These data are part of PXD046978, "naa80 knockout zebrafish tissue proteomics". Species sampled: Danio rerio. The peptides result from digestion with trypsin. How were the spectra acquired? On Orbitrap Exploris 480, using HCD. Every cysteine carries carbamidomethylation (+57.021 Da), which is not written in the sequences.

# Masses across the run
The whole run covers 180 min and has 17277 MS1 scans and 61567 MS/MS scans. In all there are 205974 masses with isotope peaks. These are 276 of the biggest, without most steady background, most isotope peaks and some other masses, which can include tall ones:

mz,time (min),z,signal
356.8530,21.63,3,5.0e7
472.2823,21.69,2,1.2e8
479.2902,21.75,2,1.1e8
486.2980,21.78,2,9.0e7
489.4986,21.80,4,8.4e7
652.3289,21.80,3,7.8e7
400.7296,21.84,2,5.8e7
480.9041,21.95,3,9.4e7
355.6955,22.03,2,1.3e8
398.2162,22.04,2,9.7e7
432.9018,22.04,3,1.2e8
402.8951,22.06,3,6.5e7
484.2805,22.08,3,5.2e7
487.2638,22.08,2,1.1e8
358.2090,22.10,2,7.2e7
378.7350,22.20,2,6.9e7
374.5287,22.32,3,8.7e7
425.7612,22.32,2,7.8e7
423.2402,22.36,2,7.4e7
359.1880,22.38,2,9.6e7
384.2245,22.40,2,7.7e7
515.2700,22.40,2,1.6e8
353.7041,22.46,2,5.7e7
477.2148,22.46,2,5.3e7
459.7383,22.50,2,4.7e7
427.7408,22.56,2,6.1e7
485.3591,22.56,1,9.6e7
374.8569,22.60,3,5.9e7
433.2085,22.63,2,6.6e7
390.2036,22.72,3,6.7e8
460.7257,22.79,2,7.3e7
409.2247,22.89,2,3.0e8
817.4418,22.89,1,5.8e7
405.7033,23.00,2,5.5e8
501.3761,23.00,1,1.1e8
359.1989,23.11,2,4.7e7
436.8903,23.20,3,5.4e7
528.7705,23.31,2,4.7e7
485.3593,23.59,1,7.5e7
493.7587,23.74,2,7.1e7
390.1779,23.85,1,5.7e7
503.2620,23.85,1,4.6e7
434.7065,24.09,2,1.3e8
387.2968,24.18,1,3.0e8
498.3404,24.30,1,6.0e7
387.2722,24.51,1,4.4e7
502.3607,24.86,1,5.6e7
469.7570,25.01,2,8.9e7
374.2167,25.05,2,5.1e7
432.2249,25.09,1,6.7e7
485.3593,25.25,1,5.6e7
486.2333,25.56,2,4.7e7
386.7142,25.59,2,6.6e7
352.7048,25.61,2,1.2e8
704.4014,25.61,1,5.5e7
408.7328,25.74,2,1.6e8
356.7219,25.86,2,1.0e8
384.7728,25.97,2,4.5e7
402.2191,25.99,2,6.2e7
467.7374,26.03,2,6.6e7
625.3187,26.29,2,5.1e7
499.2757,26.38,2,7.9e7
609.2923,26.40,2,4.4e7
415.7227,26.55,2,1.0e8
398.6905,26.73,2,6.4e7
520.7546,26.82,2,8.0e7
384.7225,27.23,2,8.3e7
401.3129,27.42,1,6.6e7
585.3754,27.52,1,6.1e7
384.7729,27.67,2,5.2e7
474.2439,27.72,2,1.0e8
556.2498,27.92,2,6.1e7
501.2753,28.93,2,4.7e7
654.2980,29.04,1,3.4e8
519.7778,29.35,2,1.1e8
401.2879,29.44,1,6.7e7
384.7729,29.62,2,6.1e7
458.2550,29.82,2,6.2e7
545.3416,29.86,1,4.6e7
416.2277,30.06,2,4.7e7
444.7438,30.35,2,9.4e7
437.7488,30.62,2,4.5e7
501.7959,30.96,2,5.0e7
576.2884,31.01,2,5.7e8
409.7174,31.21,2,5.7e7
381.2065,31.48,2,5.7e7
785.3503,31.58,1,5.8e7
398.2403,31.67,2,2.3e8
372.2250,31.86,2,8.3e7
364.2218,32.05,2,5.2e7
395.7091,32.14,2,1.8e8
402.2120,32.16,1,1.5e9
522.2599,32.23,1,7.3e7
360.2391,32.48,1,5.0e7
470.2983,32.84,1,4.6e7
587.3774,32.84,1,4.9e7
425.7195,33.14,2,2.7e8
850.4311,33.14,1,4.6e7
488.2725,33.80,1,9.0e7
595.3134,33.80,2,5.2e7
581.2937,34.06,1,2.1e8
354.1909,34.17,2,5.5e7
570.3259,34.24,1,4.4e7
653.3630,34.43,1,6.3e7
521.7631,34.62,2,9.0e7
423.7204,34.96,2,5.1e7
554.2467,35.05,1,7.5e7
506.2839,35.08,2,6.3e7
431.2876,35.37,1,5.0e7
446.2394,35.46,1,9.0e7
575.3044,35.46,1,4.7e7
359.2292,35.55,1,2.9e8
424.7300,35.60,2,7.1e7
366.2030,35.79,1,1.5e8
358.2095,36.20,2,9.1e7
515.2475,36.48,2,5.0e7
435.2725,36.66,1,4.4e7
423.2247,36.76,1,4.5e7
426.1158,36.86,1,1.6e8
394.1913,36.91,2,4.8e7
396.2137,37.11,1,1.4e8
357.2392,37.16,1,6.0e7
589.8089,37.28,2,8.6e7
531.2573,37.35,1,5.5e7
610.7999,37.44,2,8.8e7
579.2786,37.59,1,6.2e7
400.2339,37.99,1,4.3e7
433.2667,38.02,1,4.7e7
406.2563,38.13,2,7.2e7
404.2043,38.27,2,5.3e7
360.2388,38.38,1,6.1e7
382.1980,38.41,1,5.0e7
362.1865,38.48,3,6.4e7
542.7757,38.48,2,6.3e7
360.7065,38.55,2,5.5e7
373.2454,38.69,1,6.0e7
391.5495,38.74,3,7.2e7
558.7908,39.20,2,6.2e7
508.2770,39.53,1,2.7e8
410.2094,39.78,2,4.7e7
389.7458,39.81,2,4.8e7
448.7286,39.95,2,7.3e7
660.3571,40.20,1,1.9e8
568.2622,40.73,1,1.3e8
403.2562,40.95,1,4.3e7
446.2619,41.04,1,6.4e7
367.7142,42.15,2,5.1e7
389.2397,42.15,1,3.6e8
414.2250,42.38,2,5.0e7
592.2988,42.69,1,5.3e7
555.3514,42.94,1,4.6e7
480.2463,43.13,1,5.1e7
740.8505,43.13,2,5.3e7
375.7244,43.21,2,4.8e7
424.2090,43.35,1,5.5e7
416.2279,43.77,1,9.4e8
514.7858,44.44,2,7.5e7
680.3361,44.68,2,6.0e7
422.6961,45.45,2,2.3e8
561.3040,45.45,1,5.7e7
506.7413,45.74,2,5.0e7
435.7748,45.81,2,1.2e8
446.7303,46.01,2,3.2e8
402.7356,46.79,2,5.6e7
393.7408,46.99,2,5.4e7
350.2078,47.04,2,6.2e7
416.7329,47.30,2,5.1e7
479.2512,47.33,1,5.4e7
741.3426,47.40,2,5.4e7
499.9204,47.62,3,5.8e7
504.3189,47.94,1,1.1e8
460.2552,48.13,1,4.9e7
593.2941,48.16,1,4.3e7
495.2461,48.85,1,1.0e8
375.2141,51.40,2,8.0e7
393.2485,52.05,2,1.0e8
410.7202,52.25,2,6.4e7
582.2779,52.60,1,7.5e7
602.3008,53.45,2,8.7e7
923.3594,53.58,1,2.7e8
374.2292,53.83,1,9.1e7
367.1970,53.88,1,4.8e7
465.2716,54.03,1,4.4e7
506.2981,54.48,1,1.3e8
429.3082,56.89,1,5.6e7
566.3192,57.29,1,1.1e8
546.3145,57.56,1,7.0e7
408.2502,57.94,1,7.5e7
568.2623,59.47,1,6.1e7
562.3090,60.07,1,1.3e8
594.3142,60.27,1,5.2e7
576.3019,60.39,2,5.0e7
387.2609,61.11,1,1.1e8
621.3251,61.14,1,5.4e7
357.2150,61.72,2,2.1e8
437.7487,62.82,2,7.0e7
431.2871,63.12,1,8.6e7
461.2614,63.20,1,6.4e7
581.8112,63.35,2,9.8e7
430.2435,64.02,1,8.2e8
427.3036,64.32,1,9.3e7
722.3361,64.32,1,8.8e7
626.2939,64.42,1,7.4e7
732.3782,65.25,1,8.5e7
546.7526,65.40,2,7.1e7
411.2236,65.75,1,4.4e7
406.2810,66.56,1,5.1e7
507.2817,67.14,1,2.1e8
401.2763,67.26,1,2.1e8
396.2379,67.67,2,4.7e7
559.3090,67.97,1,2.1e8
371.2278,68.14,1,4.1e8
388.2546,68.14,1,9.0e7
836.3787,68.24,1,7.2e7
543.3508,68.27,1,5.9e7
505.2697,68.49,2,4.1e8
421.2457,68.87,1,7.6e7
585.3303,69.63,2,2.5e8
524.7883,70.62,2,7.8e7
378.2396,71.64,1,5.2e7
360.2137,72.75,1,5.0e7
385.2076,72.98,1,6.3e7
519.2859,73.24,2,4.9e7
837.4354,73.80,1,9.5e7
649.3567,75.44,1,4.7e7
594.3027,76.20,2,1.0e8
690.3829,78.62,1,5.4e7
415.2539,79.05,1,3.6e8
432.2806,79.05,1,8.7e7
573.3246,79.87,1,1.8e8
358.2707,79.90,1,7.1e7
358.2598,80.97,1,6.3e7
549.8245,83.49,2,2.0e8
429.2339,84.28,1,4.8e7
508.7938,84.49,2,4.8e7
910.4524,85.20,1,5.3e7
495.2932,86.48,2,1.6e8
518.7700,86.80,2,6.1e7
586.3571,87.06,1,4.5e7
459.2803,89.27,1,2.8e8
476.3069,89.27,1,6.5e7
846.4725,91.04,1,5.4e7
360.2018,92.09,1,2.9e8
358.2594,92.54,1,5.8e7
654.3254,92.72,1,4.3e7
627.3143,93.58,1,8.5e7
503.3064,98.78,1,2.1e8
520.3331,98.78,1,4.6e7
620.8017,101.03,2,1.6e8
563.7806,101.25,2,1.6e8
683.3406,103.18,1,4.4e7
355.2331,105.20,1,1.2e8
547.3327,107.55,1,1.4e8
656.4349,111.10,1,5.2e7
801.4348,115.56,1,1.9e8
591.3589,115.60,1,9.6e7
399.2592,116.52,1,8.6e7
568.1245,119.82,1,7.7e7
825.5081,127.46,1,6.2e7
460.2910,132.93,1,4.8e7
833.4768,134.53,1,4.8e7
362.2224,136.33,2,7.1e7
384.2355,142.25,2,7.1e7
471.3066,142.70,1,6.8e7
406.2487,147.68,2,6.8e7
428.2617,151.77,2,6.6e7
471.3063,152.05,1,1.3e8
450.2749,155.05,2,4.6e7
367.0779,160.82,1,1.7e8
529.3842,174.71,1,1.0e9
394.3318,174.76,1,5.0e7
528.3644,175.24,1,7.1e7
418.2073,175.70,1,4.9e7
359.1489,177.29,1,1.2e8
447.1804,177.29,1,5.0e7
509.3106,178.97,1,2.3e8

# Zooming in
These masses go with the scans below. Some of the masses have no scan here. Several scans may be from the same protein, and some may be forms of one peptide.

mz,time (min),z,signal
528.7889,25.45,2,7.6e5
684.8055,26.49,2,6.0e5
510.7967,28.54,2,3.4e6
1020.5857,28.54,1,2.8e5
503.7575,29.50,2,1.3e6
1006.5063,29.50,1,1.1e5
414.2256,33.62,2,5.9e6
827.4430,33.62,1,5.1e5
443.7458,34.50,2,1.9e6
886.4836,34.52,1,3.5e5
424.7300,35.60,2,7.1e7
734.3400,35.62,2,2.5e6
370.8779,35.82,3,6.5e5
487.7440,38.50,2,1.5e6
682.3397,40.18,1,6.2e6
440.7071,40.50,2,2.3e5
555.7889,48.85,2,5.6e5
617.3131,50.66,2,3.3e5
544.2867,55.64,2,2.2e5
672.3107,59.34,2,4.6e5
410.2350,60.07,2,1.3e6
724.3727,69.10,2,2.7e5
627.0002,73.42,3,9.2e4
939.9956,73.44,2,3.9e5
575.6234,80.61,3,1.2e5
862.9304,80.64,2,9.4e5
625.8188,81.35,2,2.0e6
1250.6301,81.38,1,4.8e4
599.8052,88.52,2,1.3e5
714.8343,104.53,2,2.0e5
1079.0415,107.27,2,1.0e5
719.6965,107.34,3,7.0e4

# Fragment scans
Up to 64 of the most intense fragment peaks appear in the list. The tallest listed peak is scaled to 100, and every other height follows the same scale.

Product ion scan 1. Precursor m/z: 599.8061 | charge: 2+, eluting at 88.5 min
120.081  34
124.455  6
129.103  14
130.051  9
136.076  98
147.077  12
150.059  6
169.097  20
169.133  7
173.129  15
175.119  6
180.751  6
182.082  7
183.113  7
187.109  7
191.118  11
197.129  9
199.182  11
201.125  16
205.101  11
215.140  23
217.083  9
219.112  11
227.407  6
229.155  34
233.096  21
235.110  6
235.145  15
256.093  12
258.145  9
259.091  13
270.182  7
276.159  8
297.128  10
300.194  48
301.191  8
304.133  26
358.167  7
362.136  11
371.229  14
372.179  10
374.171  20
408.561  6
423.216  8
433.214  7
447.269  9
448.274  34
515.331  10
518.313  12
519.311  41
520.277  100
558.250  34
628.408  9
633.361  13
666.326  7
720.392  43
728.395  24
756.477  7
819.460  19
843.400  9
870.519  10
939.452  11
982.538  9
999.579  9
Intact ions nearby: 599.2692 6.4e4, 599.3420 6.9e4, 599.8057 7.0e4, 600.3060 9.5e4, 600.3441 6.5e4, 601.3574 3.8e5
Ions assigned:
276.159: y2+
423.216: y3+
520.277: y4+
633.361: y5+
720.392: y6+
819.460: y7+
982.538: y8+
217.083: b2+
129.103: y1-H2O+
258.145: y2-H2O+
362.136: b3-H2O+
300.194: internal VSI
374.171: internal PFE
120.081: immonium F
136.076: immonium Y
Peptide: ESYVSIPFEK
Match confidence: very strong, 99%
Other candidates: none found

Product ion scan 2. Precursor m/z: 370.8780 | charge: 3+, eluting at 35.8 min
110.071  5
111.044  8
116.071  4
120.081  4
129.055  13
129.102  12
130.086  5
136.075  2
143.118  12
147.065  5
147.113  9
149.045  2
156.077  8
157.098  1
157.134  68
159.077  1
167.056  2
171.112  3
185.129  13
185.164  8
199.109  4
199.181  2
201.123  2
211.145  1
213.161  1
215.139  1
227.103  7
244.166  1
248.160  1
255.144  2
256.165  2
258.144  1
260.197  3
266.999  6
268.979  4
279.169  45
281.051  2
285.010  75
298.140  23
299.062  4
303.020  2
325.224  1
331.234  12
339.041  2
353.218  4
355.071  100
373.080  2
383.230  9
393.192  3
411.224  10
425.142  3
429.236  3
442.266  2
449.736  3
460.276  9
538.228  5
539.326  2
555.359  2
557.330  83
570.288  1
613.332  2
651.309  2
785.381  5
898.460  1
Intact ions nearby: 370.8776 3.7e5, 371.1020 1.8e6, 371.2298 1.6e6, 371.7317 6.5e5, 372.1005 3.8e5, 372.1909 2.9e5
Ions assigned:
147.113: y1+
248.160: y2+
613.332: y5+
785.381: y7+
393.192: y7++
898.460: y8+
449.736: y8++
213.161: b2+
129.102: y1-H2O+
130.086: y1-NH3+
116.071: y2-NH3++
185.164: a2+
110.071: immonium H
Peptide: VILGDHDITK
Match confidence: strong, 90%
Other candidates: none found

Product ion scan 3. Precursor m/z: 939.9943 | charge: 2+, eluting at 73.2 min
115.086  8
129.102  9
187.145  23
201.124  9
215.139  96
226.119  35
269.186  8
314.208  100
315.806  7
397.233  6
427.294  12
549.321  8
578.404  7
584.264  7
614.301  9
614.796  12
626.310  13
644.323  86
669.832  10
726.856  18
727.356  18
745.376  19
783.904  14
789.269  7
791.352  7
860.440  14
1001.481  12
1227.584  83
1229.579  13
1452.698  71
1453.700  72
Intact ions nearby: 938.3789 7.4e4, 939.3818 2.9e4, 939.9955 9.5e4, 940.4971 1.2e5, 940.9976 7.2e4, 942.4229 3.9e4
Ions assigned:
644.323: y6+
745.376: y7+
1001.481: y10+
1227.584: y12+
614.301: y12++
1452.698: y14+
726.856: y14++
215.139: b2+
314.208: b3+
427.294: b4+
129.102: y1-H2O+
626.310: y6-H2O+
727.356: y7-H2O+
187.145: a2+
226.119: internal PQ
584.264: internal PEGAQT
1453.700: y14+ iso1
Peptide: TLVLPQPEGAQTPPDTSK
Match confidence: strong, 90%
Other candidates: none found

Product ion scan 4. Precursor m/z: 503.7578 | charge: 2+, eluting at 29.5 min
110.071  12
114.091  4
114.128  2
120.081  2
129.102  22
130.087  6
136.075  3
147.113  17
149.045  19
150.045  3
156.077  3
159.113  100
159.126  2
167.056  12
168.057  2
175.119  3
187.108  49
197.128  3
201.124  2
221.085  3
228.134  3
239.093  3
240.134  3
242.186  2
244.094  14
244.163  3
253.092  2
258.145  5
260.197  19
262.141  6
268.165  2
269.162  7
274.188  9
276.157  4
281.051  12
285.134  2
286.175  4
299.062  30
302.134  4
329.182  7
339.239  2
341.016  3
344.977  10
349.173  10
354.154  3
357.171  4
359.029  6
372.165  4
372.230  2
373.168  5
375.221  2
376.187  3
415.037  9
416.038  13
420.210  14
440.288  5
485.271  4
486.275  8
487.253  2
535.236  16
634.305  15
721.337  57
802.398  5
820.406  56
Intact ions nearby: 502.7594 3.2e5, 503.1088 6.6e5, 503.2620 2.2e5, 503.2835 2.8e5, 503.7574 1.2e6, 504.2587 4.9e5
Ions assigned:
147.113: y1+
262.141: y2+
349.173: y3+
420.210: y4+
535.236: y5+
634.305: y6+
721.337: y7+
820.406: y8+
187.108: b2+
286.175: b3+
129.102: y1-H2O+
130.087: y1-NH3+
802.398: y8-H2O+
268.165: b3-H2O+
159.113: a2+
302.134: internal SVD
Peptide: SVVSVDASDK
Match confidence: very strong, 99%
Other candidates: none found

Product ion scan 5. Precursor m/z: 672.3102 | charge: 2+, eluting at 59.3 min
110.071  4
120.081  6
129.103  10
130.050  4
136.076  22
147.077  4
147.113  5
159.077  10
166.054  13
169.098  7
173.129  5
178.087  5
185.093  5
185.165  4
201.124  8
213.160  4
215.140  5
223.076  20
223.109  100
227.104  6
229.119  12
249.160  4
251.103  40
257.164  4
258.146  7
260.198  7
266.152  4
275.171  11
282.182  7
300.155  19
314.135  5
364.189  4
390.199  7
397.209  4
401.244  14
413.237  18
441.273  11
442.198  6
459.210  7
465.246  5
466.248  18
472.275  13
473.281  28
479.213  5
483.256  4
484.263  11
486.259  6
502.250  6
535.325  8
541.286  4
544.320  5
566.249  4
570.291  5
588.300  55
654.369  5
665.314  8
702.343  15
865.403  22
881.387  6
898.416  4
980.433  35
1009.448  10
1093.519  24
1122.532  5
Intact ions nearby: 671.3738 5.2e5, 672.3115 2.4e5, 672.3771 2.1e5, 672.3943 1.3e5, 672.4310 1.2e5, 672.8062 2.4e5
Ions assigned:
147.113: y1+
275.171: y2+
390.199: y3+
588.300: y5+
702.343: y6+
865.403: y7+
980.433: y8+
1093.519: y9+
251.103: b2+
364.189: b3+
479.213: b4+
129.103: y1-H2O+
257.164: y2-H2O+
258.146: y2-NH3+
570.291: y5-H2O+
223.109: a2+
201.124: internal LD-CO
229.119: internal LD
314.135: internal PTD
136.076: immonium Y
Peptide: SYLDYNPTDQK
Match confidence: very strong, 99%
Other candidates: none found

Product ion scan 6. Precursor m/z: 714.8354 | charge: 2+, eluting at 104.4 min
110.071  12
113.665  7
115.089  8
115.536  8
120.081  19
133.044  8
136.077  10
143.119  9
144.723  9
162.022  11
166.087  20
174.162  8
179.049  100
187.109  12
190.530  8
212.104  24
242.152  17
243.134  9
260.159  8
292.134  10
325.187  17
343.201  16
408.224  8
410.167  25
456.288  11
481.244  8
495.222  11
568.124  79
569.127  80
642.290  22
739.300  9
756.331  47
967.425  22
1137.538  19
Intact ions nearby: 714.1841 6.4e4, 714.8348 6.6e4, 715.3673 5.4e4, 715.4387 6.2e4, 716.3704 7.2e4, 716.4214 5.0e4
Ions assigned:
179.049: y1+
292.134: y2+
495.222: b4+
642.290: b5+
756.331: b6+
967.425: b8+
1137.538: b10+
739.300: b6-NH3+
325.187: internal PNI
110.071: immonium H
120.081: immonium F
133.044: immonium C(cam)
Peptide: HDEIFNPNIGIC
Match confidence: very strong, 99%
Other candidates: none found

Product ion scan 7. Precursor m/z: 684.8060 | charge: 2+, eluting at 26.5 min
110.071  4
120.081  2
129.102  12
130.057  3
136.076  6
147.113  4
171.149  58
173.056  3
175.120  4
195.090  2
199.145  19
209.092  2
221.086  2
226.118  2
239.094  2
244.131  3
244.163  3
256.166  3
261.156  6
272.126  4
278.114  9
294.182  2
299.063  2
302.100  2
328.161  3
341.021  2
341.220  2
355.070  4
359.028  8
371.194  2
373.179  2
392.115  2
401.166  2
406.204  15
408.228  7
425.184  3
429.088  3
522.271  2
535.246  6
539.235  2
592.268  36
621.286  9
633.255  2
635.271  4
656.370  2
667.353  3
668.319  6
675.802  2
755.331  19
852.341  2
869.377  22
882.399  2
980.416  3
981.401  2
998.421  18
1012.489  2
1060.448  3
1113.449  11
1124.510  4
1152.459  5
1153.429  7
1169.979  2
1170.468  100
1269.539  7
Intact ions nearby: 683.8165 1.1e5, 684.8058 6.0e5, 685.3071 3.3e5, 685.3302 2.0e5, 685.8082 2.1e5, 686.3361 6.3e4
Ions assigned:
175.120: y1+
406.204: y4+
535.246: y5+
592.268: y6+
755.331: y7+
869.377: y8+
998.421: y9+
1113.449: y10+
1170.468: y11+
1269.539: y12+
635.271: y12++
199.145: b2+
256.166: b3+
371.194: b4+
980.416: y9-H2O+
981.401: y9-NH3+
1152.459: y11-H2O+
171.149: a2+
675.802: precursor-H2O++
173.056: internal GD
272.126: internal VGD
278.114: internal NY
302.100: internal GDE
401.166: internal VGDE
136.076: immonium Y
Peptide: VVGDENYGEGSSR
Match confidence: very strong, 99%
Other candidates: none found

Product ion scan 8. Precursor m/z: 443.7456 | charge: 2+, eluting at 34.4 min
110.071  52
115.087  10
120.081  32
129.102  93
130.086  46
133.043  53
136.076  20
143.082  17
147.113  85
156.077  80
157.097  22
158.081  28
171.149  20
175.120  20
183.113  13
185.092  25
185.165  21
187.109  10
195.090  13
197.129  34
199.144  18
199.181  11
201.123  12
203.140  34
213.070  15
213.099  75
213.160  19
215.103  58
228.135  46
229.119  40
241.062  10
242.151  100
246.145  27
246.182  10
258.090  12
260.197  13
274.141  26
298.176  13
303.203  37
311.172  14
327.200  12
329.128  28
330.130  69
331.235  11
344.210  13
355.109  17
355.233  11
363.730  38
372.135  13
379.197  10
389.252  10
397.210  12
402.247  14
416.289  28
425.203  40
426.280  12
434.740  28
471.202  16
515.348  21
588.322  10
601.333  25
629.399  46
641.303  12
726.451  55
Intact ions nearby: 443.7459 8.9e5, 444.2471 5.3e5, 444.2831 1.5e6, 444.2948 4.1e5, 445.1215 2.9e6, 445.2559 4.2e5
Ions assigned:
147.113: y1+
246.182: y2+
303.203: y3+
416.289: y4+
629.399: y6+
726.451: y7+
363.730: y7++
258.090: b2+
372.135: b3+
471.202: b4+
641.303: b6+
129.102: y1-H2O+
130.086: y1-NH3+
355.109: b3-NH3+
133.043: a1+
434.740: precursor-H2O++
311.172: internal PNV
Peptide: CPNVIGVK
Match confidence: very strong, 99%
Other candidates: none found

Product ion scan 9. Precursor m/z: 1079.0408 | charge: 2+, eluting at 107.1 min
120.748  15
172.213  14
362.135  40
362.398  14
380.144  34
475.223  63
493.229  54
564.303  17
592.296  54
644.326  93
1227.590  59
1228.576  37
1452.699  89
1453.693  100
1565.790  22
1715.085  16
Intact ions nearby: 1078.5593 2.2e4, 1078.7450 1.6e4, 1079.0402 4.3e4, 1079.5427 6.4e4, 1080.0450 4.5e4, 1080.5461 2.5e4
Compared with scan 3, the neutral mass is about 278.09 Da heavier. Recurring here: scan 3's y6+, y12+ and y14+. Moved by the same mass: scan 3's b2+ to 493.229 (b4+ here), b3+ to 592.296 (b5+ here).
Ions assigned:
644.326: y6+
1227.590: y12+
1452.699: y14+
1565.790: y15+
380.144: b3+
493.229: b4+
592.296: b5+
362.135: b3-H2O+
475.223: b4-H2O+
564.303: a5+
1453.693: y14+ iso1
Peptide: DYTLVLPQPEGAQTPPDTSK
Match confidence: strong, 90%
Other candidates: none found

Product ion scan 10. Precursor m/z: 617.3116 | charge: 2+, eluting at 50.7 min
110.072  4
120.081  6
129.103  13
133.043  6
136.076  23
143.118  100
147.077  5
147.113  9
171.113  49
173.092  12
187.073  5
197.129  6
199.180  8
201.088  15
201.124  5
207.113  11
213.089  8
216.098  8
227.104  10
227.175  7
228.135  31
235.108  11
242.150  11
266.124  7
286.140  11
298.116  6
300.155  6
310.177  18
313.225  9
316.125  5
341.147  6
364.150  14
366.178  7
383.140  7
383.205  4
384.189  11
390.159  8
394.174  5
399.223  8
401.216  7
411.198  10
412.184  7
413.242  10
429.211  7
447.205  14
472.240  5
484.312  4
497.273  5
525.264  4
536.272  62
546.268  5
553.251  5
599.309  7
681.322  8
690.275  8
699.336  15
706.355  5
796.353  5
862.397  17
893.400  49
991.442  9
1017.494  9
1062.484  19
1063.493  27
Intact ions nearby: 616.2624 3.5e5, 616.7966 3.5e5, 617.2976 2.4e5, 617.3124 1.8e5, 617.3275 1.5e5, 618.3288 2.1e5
Ions assigned:
147.113: y1+
681.322: y6+
796.353: y7+
893.400: y8+
447.205: y8++
1063.493: y10+
171.113: b2+
228.135: b3+
129.103: y1-H2O+
390.159: y7-NH3++
143.118: a2+
187.073: internal AD
207.113: internal YA-CO
213.089: internal PD
235.108: internal YA
341.147: internal PDQ
690.275: internal PDQYAD
136.076: immonium Y
Peptide: AVGLPDQYADGK
Match confidence: very strong, 99%
Other candidates: none found

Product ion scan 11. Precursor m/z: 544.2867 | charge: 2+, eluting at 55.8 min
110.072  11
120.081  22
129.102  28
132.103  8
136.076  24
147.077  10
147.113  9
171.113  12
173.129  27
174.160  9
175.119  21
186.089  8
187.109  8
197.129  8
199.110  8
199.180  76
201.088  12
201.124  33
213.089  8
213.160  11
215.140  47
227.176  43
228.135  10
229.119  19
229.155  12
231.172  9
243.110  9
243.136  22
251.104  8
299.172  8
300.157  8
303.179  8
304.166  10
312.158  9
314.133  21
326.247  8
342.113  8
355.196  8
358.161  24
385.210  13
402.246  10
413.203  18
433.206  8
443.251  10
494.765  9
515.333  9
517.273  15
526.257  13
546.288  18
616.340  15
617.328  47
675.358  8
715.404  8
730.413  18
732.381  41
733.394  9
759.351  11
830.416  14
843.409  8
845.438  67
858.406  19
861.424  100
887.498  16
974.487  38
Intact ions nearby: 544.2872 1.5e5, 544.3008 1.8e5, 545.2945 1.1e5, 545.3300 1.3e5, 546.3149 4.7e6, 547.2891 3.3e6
Ions assigned:
175.119: y1+
304.166: y2+
433.206: y3+
546.288: y4+
617.328: y5+
730.413: y6+
845.438: y7+
974.487: y8+
243.136: b2+
358.161: b3+
300.157: y5-H2O++
215.140: a2+
Peptide: LEDLAIEER
Match confidence: very strong, 99%
Other candidates: none found

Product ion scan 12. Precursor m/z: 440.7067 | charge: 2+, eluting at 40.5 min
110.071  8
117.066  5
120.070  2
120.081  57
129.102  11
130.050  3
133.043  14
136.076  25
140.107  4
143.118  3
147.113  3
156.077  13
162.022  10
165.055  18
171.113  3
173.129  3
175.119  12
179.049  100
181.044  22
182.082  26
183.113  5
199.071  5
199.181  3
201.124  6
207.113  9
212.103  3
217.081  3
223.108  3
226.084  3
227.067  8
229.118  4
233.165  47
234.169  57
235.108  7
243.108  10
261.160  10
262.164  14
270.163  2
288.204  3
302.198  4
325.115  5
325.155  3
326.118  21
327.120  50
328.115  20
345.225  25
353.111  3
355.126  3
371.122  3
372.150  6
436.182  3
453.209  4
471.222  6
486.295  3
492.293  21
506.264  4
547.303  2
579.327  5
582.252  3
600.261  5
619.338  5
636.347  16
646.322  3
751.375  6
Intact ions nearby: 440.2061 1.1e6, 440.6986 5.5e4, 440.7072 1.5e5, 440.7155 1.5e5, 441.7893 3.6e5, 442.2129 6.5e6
Ions assigned:
182.082: y1+
751.375: y6+
229.118: b2+
471.222: b4+
600.261: b5+
325.155: b3-H2O+
453.209: b4-H2O+
582.252: b5-H2O+
201.124: a2+
136.076: immonium Y
Peptide: EVNQEVY
Match confidence: moderate, 75%
Other candidates: none found

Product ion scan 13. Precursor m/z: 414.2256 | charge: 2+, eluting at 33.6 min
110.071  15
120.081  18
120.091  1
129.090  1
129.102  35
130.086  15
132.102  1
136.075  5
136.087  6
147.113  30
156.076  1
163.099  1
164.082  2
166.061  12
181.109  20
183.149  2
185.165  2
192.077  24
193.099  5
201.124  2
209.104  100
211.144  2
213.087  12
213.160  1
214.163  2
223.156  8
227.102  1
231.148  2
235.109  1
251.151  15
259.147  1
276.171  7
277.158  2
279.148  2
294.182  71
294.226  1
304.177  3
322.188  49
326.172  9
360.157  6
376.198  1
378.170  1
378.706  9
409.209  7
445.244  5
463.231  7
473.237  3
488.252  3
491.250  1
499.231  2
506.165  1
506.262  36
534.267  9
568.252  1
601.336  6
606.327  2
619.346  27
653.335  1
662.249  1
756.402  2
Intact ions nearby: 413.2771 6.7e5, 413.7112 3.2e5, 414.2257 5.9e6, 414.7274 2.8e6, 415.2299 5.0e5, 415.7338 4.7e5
Ions assigned:
147.113: y1+
294.182: y2+
409.209: y3+
506.262: y4+
619.346: y5+
756.402: y6+
378.706: y6++
209.104: b2+
322.188: b3+
534.267: b5+
129.102: y1-H2O+
130.086: y1-NH3+
276.171: y2-H2O+
277.158: y2-NH3+
488.252: y4-H2O+
601.336: y5-H2O+
304.177: b3-H2O+
181.109: a2+
183.149: internal LP-CO
211.144: internal LP
213.087: internal PD
223.156: internal HL-CO
251.151: internal HL
326.172: internal LPD
360.157: internal PDF
463.231: internal HLPD
473.237: internal LPDF
110.071: immonium H
120.081: immonium F
Peptide: AHLPDFK
Match confidence: very strong, 99%
Other candidates: none found

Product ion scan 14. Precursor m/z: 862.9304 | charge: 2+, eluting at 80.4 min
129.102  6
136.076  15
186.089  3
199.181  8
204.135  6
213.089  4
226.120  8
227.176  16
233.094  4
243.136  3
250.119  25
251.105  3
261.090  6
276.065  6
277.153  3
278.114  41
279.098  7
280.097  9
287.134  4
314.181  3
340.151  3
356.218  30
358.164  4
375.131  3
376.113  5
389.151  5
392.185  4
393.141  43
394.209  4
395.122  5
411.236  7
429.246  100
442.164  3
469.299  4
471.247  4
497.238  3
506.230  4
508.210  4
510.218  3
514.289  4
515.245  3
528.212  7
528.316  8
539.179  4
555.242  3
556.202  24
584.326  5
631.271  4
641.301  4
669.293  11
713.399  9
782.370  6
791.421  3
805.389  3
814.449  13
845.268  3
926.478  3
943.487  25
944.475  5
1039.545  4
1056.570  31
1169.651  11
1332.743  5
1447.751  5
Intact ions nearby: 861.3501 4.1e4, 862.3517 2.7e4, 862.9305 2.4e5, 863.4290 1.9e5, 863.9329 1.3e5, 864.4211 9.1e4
Ions assigned:
204.135: y2+
429.246: y4+
528.316: y5+
713.399: y7+
814.449: y8+
943.487: y9+
1056.570: y10+
1169.651: y11+
1447.751: y13+
278.114: b2+
393.141: b3+
556.202: b4+
669.293: b5+
782.370: b6+
129.102: y1-H2O+
314.181: y3-H2O+
411.236: y4-H2O+
1039.545: y10-NH3+
261.090: b2-NH3+
375.131: b3-H2O+
376.113: b3-NH3+
539.179: b4-NH3+
250.119: a2+
528.212: a4+
186.089: internal GQ
199.181: internal II-CO
226.120: internal PQ
227.176: internal II
243.136: internal IE
251.105: internal YD-CO
277.153: internal YI
279.098: internal YD
287.134: internal TGQ
356.218: internal IIE
392.185: internal DYI
442.164: internal YDY
555.242: internal YDYI
136.076: immonium Y
Peptide: NYDYIIETGQVPQGK
Match confidence: very strong, 99%
Other candidates: none found

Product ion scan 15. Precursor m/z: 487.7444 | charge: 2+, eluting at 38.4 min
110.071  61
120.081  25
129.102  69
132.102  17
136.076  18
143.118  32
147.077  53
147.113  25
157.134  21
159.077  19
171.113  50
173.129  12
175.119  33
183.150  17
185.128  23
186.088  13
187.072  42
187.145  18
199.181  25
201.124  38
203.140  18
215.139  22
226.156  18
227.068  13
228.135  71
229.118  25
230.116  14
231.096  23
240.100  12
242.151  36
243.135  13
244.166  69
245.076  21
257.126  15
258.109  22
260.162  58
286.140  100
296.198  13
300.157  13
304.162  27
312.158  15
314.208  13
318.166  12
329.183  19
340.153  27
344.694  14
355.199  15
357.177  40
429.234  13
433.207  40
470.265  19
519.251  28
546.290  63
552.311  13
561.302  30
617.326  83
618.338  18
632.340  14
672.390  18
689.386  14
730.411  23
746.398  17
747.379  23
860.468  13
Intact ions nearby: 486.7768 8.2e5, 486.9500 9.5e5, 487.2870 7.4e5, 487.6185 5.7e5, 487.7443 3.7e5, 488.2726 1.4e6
Compared with scan 11, this peptide measures about 113.08 Da lighter. The peaks in common include that scan's y1+, y2+, y3+, y4+, y5+ and y6+. Shifted by that mass: scan 11's b3+ to 245.076 (b2+ here).
Ions assigned:
175.119: y1+
304.162: y2+
433.207: y3+
546.290: y4+
617.326: y5+
730.411: y6+
245.076: b2+
227.068: b2-H2O+
340.153: b3-H2O+
Peptide: EDLAIEER
Match confidence: very strong, 99%
Other candidates: none found

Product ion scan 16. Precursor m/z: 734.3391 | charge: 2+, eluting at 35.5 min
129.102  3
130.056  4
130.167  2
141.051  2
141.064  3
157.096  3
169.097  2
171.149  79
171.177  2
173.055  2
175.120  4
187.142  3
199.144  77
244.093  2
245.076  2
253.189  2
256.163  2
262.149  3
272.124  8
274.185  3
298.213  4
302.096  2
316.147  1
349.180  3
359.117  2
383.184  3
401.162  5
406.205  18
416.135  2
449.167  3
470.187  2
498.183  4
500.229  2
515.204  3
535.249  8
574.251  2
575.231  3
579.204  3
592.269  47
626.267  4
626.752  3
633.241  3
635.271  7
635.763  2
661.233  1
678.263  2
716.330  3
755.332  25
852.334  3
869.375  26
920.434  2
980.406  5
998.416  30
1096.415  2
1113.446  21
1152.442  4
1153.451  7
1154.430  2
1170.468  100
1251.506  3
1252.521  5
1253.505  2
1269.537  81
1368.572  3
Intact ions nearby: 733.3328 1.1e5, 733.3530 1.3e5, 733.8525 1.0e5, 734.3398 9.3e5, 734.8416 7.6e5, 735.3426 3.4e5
Compared with scan 7, this peptide measures about 99.07 Da heavier. Recurring here: scan 7's y6+, y7+, y8+, y9+, y10+, y11+, y12+ and y12++.
Ions assigned:
175.120: y1+
262.149: y2+
349.180: y3+
406.205: y4+
535.249: y5+
592.269: y6+
755.332: y7+
869.375: y8+
998.416: y9+
1113.446: y10+
1170.468: y11+
1269.537: y12+
635.271: y12++
199.144: b2+
298.213: b3+
980.406: y9-H2O+
1096.415: y10-NH3+
1153.451: y11-NH3+
626.267: y12-H2O++
626.752: y12-NH3++
171.149: a2+
129.102: internal VG-CO
157.096: internal VG
173.055: internal GD
244.093: internal EN
245.076: internal DE
256.163: internal VVG
272.124: internal VGD
Peptide: VVVGDENYGEGSSR
Match confidence: very strong, 99%
Other candidates: none found

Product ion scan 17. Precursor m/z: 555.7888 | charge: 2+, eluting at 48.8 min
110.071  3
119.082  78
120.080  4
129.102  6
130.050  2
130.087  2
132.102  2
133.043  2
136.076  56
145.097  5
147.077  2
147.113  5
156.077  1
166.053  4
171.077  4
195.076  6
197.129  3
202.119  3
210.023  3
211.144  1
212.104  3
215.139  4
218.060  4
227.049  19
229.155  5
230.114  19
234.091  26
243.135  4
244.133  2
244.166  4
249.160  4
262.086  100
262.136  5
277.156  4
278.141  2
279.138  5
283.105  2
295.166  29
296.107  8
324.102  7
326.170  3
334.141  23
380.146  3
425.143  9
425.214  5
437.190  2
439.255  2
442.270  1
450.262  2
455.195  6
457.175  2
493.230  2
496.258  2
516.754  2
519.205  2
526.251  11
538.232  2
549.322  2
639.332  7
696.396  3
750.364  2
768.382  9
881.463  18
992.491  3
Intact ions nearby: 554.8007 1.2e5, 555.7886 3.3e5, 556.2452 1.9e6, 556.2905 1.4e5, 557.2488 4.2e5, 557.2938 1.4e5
Ions assigned:
147.113: y1+
526.251: y4+
639.332: y5+
768.382: y6+
881.463: y7+
230.114: b2+
129.102: y1-H2O+
130.087: y1-NH3+
244.133: y2-H2O+
750.364: y6-H2O+
992.491: y8-NH3+
496.258: y8-H2O++
212.104: b2-H2O+
326.170: b3-NH3+
202.119: a2+
380.146: internal TYD
493.230: internal ITYD
136.076: immonium Y
Peptide: TQLEITYDK
Match confidence: very strong, 99%
Other candidates: none found

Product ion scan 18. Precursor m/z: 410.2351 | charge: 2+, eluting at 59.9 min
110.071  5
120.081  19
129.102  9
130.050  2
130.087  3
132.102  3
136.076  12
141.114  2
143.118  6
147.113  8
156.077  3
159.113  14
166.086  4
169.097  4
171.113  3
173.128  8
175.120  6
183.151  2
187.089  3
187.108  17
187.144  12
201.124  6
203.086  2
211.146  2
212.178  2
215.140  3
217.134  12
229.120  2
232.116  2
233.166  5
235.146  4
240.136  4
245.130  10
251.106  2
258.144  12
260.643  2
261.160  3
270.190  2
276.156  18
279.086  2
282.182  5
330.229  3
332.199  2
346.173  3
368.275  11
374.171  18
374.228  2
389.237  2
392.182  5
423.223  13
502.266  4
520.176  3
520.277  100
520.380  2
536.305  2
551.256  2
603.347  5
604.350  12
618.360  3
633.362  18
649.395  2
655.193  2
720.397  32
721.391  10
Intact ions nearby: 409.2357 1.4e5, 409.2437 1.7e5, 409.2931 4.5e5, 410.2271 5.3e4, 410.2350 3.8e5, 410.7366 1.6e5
Against scan 1, the neutral mass is about 379.14 Da lighter. Recurring here: scan 1's y2+, y3+, y4+, y5+ and y6+.
Ions assigned:
147.113: y1+
276.156: y2+
423.223: y3+
520.277: y4+
260.643: y4++
633.362: y5+
720.397: y6+
187.108: b2+
129.102: y1-H2O+
130.087: y1-NH3+
258.144: y2-H2O+
502.266: y4-H2O+
169.097: b2-H2O+
282.182: b3-H2O+
159.113: a2+
173.128: internal SI-CO
183.151: internal IP-CO
201.124: internal SI
211.146: internal IP
217.134: internal PF-CO
245.130: internal PF
374.171: internal PFE
120.081: immonium F
Peptide: VSIPFEK
Match confidence: very strong, 99%
Other candidates: none found

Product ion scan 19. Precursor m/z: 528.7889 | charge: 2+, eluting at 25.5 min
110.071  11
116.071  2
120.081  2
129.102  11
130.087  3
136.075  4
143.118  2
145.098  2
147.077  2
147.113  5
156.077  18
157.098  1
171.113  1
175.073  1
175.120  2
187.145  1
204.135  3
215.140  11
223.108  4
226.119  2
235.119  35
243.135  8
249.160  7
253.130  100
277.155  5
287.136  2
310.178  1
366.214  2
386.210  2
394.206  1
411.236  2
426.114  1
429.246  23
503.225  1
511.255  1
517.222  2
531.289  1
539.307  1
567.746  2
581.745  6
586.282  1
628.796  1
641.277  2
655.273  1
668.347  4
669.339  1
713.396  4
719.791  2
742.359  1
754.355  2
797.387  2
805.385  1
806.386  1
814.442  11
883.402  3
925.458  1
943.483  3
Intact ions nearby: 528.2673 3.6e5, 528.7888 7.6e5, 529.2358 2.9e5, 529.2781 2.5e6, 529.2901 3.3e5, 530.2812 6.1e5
Against scan 14, this peptide measures about 668.28 Da lighter. The peaks in common include scan 14's y2+, y4+, y7+, y8+ and y9+.
Ions assigned:
147.113: y1+
204.135: y2+
429.246: y4+
713.396: y7+
814.442: y8+
943.483: y9+
243.135: b2+
129.102: y1-H2O+
130.087: y1-NH3+
411.236: y4-H2O+
511.255: b5-H2O+
215.140: a2+
287.136: internal TGQ
Peptide: IETGQVPQGK
Match confidence: very strong, 99%
Other candidates: none found

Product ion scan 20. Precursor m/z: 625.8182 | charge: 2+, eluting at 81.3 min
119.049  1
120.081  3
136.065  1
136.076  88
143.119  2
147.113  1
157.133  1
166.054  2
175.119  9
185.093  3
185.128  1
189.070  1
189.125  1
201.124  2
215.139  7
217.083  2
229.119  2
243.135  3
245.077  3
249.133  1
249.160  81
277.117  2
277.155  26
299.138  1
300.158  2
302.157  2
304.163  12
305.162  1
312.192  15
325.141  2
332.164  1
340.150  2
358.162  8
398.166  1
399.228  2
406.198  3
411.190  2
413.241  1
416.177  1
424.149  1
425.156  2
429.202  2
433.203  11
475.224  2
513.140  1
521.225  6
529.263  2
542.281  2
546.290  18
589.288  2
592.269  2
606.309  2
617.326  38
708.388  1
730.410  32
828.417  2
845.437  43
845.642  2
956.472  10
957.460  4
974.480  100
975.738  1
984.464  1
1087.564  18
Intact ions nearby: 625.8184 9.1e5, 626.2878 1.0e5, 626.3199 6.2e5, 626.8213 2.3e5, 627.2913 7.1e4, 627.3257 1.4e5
Relative to scan 11, this peptide measures about 163.06 Da heavier. Shared peaks include that scan's y1+, y2+, y3+, y4+, y5+, y6+, y7+ and y8+. Shifted by that mass: that scan's b2+ to 406.198 (b3+ here), b3+ to 521.225 (b4+ here).
Ions assigned:
175.119: y1+
304.163: y2+
433.203: y3+
546.290: y4+
617.326: y5+
730.410: y6+
845.437: y7+
974.480: y8+
1087.564: y9+
277.155: b2+
406.198: b3+
521.225: b4+
416.177: y3-NH3+
529.263: y4-NH3+
300.158: y5-H2O++
828.417: y7-NH3+
956.472: y8-H2O+
957.460: y8-NH3+
249.160: a2+
157.133: internal LA-CO
185.128: internal LA
201.124: internal DL-CO
215.139: internal LE-CO
217.083: internal ED-CO
229.119: internal DL
243.135: internal LE
245.077: internal ED
340.150: internal LED-H2O
358.162: internal LED
413.241: internal DLAI
429.202: internal EDLA
136.076: immonium Y
Peptide: YLEDLAIEER
Match confidence: very strong, 99%
Other candidates: none found

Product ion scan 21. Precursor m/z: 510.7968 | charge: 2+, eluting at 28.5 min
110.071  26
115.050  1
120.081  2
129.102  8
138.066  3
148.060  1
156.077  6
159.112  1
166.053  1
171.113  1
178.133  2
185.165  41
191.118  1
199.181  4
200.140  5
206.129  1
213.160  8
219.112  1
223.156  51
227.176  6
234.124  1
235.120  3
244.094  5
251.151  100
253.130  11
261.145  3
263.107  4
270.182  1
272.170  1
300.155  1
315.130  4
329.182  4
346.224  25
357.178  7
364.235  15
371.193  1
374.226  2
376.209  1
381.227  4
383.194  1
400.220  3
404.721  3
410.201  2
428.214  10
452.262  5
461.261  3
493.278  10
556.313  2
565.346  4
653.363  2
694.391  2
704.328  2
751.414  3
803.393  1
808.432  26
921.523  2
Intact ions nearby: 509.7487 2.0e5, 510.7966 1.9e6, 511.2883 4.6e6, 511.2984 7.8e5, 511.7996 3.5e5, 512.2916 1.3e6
Ions assigned:
156.077: y1+
253.130: y2+
381.227: y3+
452.262: y4+
565.346: y5+
694.391: y6+
751.414: y7+
376.209: y7++
808.432: y8+
404.721: y8++
921.523: y9+
461.261: y9++
213.160: b2+
270.182: b3+
138.066: y1-H2O+
235.120: y2-H2O+
185.165: a2+
244.094: internal GGE
300.155: internal GEI
357.178: internal IGGE
371.193: internal GEIA
110.071: immonium H
Peptide: VIGGEIAKPH
Match confidence: very strong, 99%
Other candidates: none found

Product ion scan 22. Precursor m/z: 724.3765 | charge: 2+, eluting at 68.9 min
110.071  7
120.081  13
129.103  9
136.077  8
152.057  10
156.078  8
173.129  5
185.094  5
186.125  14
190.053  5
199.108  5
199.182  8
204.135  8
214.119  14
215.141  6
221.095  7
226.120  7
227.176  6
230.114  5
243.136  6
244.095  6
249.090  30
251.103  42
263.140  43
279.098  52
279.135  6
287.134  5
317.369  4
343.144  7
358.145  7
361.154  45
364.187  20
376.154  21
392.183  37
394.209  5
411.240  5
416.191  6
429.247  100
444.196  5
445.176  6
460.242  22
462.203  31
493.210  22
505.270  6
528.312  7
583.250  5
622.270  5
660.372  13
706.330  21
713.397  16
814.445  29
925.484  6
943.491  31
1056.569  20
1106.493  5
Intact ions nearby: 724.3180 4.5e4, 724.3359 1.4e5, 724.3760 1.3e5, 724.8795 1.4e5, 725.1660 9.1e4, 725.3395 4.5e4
Against scan 14, this peptide measures about 277.11 Da lighter. Recurring here: that scan's y2+, y4+, y5+, y7+, y8+, y9+ and y10+. Shifted by that mass: scan 14's b4+ to 279.098 (b2+ here), b5+ to 392.183 (b3+ here), b6+ to 505.270 (b4+ here).
Ions assigned:
204.135: y2+
429.247: y4+
528.312: y5+
713.397: y7+
814.445: y8+
943.491: y9+
1056.569: y10+
279.098: b2+
392.183: b3+
505.270: b4+
129.103: y1-H2O+
186.125: y2-H2O+
411.240: y4-H2O+
925.484: y9-H2O+
251.103: a2+
364.187: a3+
199.182: internal II-CO
215.141: internal IE-CO
226.120: internal PQ
227.176: internal II
243.136: internal IE
287.134: internal TGQ
136.077: immonium Y
Peptide: DYIIETGQVPQGK
Match confidence: very strong, 99%
Other candidates: none found

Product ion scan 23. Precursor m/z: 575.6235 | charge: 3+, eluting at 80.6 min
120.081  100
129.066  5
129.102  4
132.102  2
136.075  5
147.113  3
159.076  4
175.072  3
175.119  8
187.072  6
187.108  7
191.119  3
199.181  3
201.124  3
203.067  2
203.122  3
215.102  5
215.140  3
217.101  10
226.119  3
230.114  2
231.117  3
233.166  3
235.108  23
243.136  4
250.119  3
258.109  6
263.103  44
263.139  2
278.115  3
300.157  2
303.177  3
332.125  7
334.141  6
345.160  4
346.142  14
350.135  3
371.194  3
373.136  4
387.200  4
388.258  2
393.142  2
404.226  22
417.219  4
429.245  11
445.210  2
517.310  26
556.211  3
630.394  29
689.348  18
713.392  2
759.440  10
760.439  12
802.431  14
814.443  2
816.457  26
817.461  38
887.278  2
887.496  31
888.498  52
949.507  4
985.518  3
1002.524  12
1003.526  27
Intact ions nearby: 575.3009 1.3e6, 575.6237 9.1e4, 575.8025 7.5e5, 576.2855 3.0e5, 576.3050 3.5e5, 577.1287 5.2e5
Same neutral mass as scan 14, in a different charge state and at about the same time. Recurring here: that scan's b2+, b3+, b4+, y4+, y7+ and y8+.
Ions assigned:
147.113: y1+
429.245: y4+
713.392: y7+
814.443: y8+
278.115: b2+
393.142: b3+
556.211: b4+
129.102: y1-H2O+
187.108: y2-NH3+
250.119: a2+
136.075: immonium Y
Peptide: NYDYIIETGQVPQGK
Match confidence: weak, 55%
Other candidates: none found

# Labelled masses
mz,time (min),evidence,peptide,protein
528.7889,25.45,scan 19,IETGQVPQGK,gnmt
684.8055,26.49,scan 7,VVGDENYGEGSSR,aco2
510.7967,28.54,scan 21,VIGGEIAKPH,a variant or close relative of cela1.4
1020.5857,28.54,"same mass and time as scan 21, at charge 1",VIGGEIAKPH,a variant or close relative of cela1.4
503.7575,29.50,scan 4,SVVSVDASDK,gnmt
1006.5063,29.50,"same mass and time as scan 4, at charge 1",SVVSVDASDK,gnmt
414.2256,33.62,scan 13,AHLPDFK,gnmt
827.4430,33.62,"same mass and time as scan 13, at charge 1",AHLPDFK,gnmt
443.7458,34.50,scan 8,CPNVIGVK,aco2
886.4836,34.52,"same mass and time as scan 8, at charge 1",CPNVIGVK,aco2
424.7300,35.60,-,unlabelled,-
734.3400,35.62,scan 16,VVVGDENYGEGSSR,aco2
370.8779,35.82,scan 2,VILGDHDITK,cela1.4
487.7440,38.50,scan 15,EDLAIEER,cela1.4
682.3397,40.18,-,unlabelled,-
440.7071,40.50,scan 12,EVNQEVY (uncertain),"aco2, if the peptide is right"
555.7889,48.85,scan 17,TQLEITYDK,olfm4.1
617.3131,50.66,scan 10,AVGLPDQYADGK,gnmt
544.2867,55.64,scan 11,LEDLAIEER,cela1.4
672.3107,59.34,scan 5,SYLDYNPTDQK,olfm4.1
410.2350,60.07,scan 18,VSIPFEK,olfm4.1
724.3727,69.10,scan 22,DYIIETGQVPQGK,gnmt
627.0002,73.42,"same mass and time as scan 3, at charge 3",TLVLPQPEGAQTPPDTSK,gnmt
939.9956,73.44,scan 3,TLVLPQPEGAQTPPDTSK,gnmt
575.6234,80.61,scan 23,NYDYIIETGQVPQGK (uncertain),"gnmt, if the peptide is right"
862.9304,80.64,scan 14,NYDYIIETGQVPQGK,gnmt
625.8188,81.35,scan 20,YLEDLAIEER,cela1.4
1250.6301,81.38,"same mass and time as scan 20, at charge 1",YLEDLAIEER,cela1.4
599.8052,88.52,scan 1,ESYVSIPFEK,olfm4.1
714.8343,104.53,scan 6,HDEIFNPNIGIC,olfm4.1
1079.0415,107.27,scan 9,DYTLVLPQPEGAQTPPDTSK,gnmt
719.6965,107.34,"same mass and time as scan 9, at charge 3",DYTLVLPQPEGAQTPPDTSK,gnmt

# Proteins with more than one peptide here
- Scans 1, 5, 6, 17 and 18: 5 peptides of Olfactomedin-4 isoform X2 (olfm4.1, A0AC58HP63). These scans cover residues 144-152, 176-187, 408-417 and 423-433 of its 461 residues.
- Scans 2, 11, 15, 20 and 21: 5 peptides of pancreatic elastase (cela1.4, Q4QRH5) or of its close relatives.
- Scans 3, 4, 9, 10, 13, 14, 19 and 22: 8 peptides of Glycine N-methyltransferase (gnmt, Q6P607). These scans cover residues 15-26, 81-90, 143-149, 178-192 and 221-240 of its 294 residues. Scan 23 may belong here too.
- Scans 7, 8 and 16: 3 peptides of Aconitate hydratase, mitochondrial (aco2, Q6PEI6). These scans cover residues 228-235 and 660-673 of its 782 residues. Scan 12 may belong here too.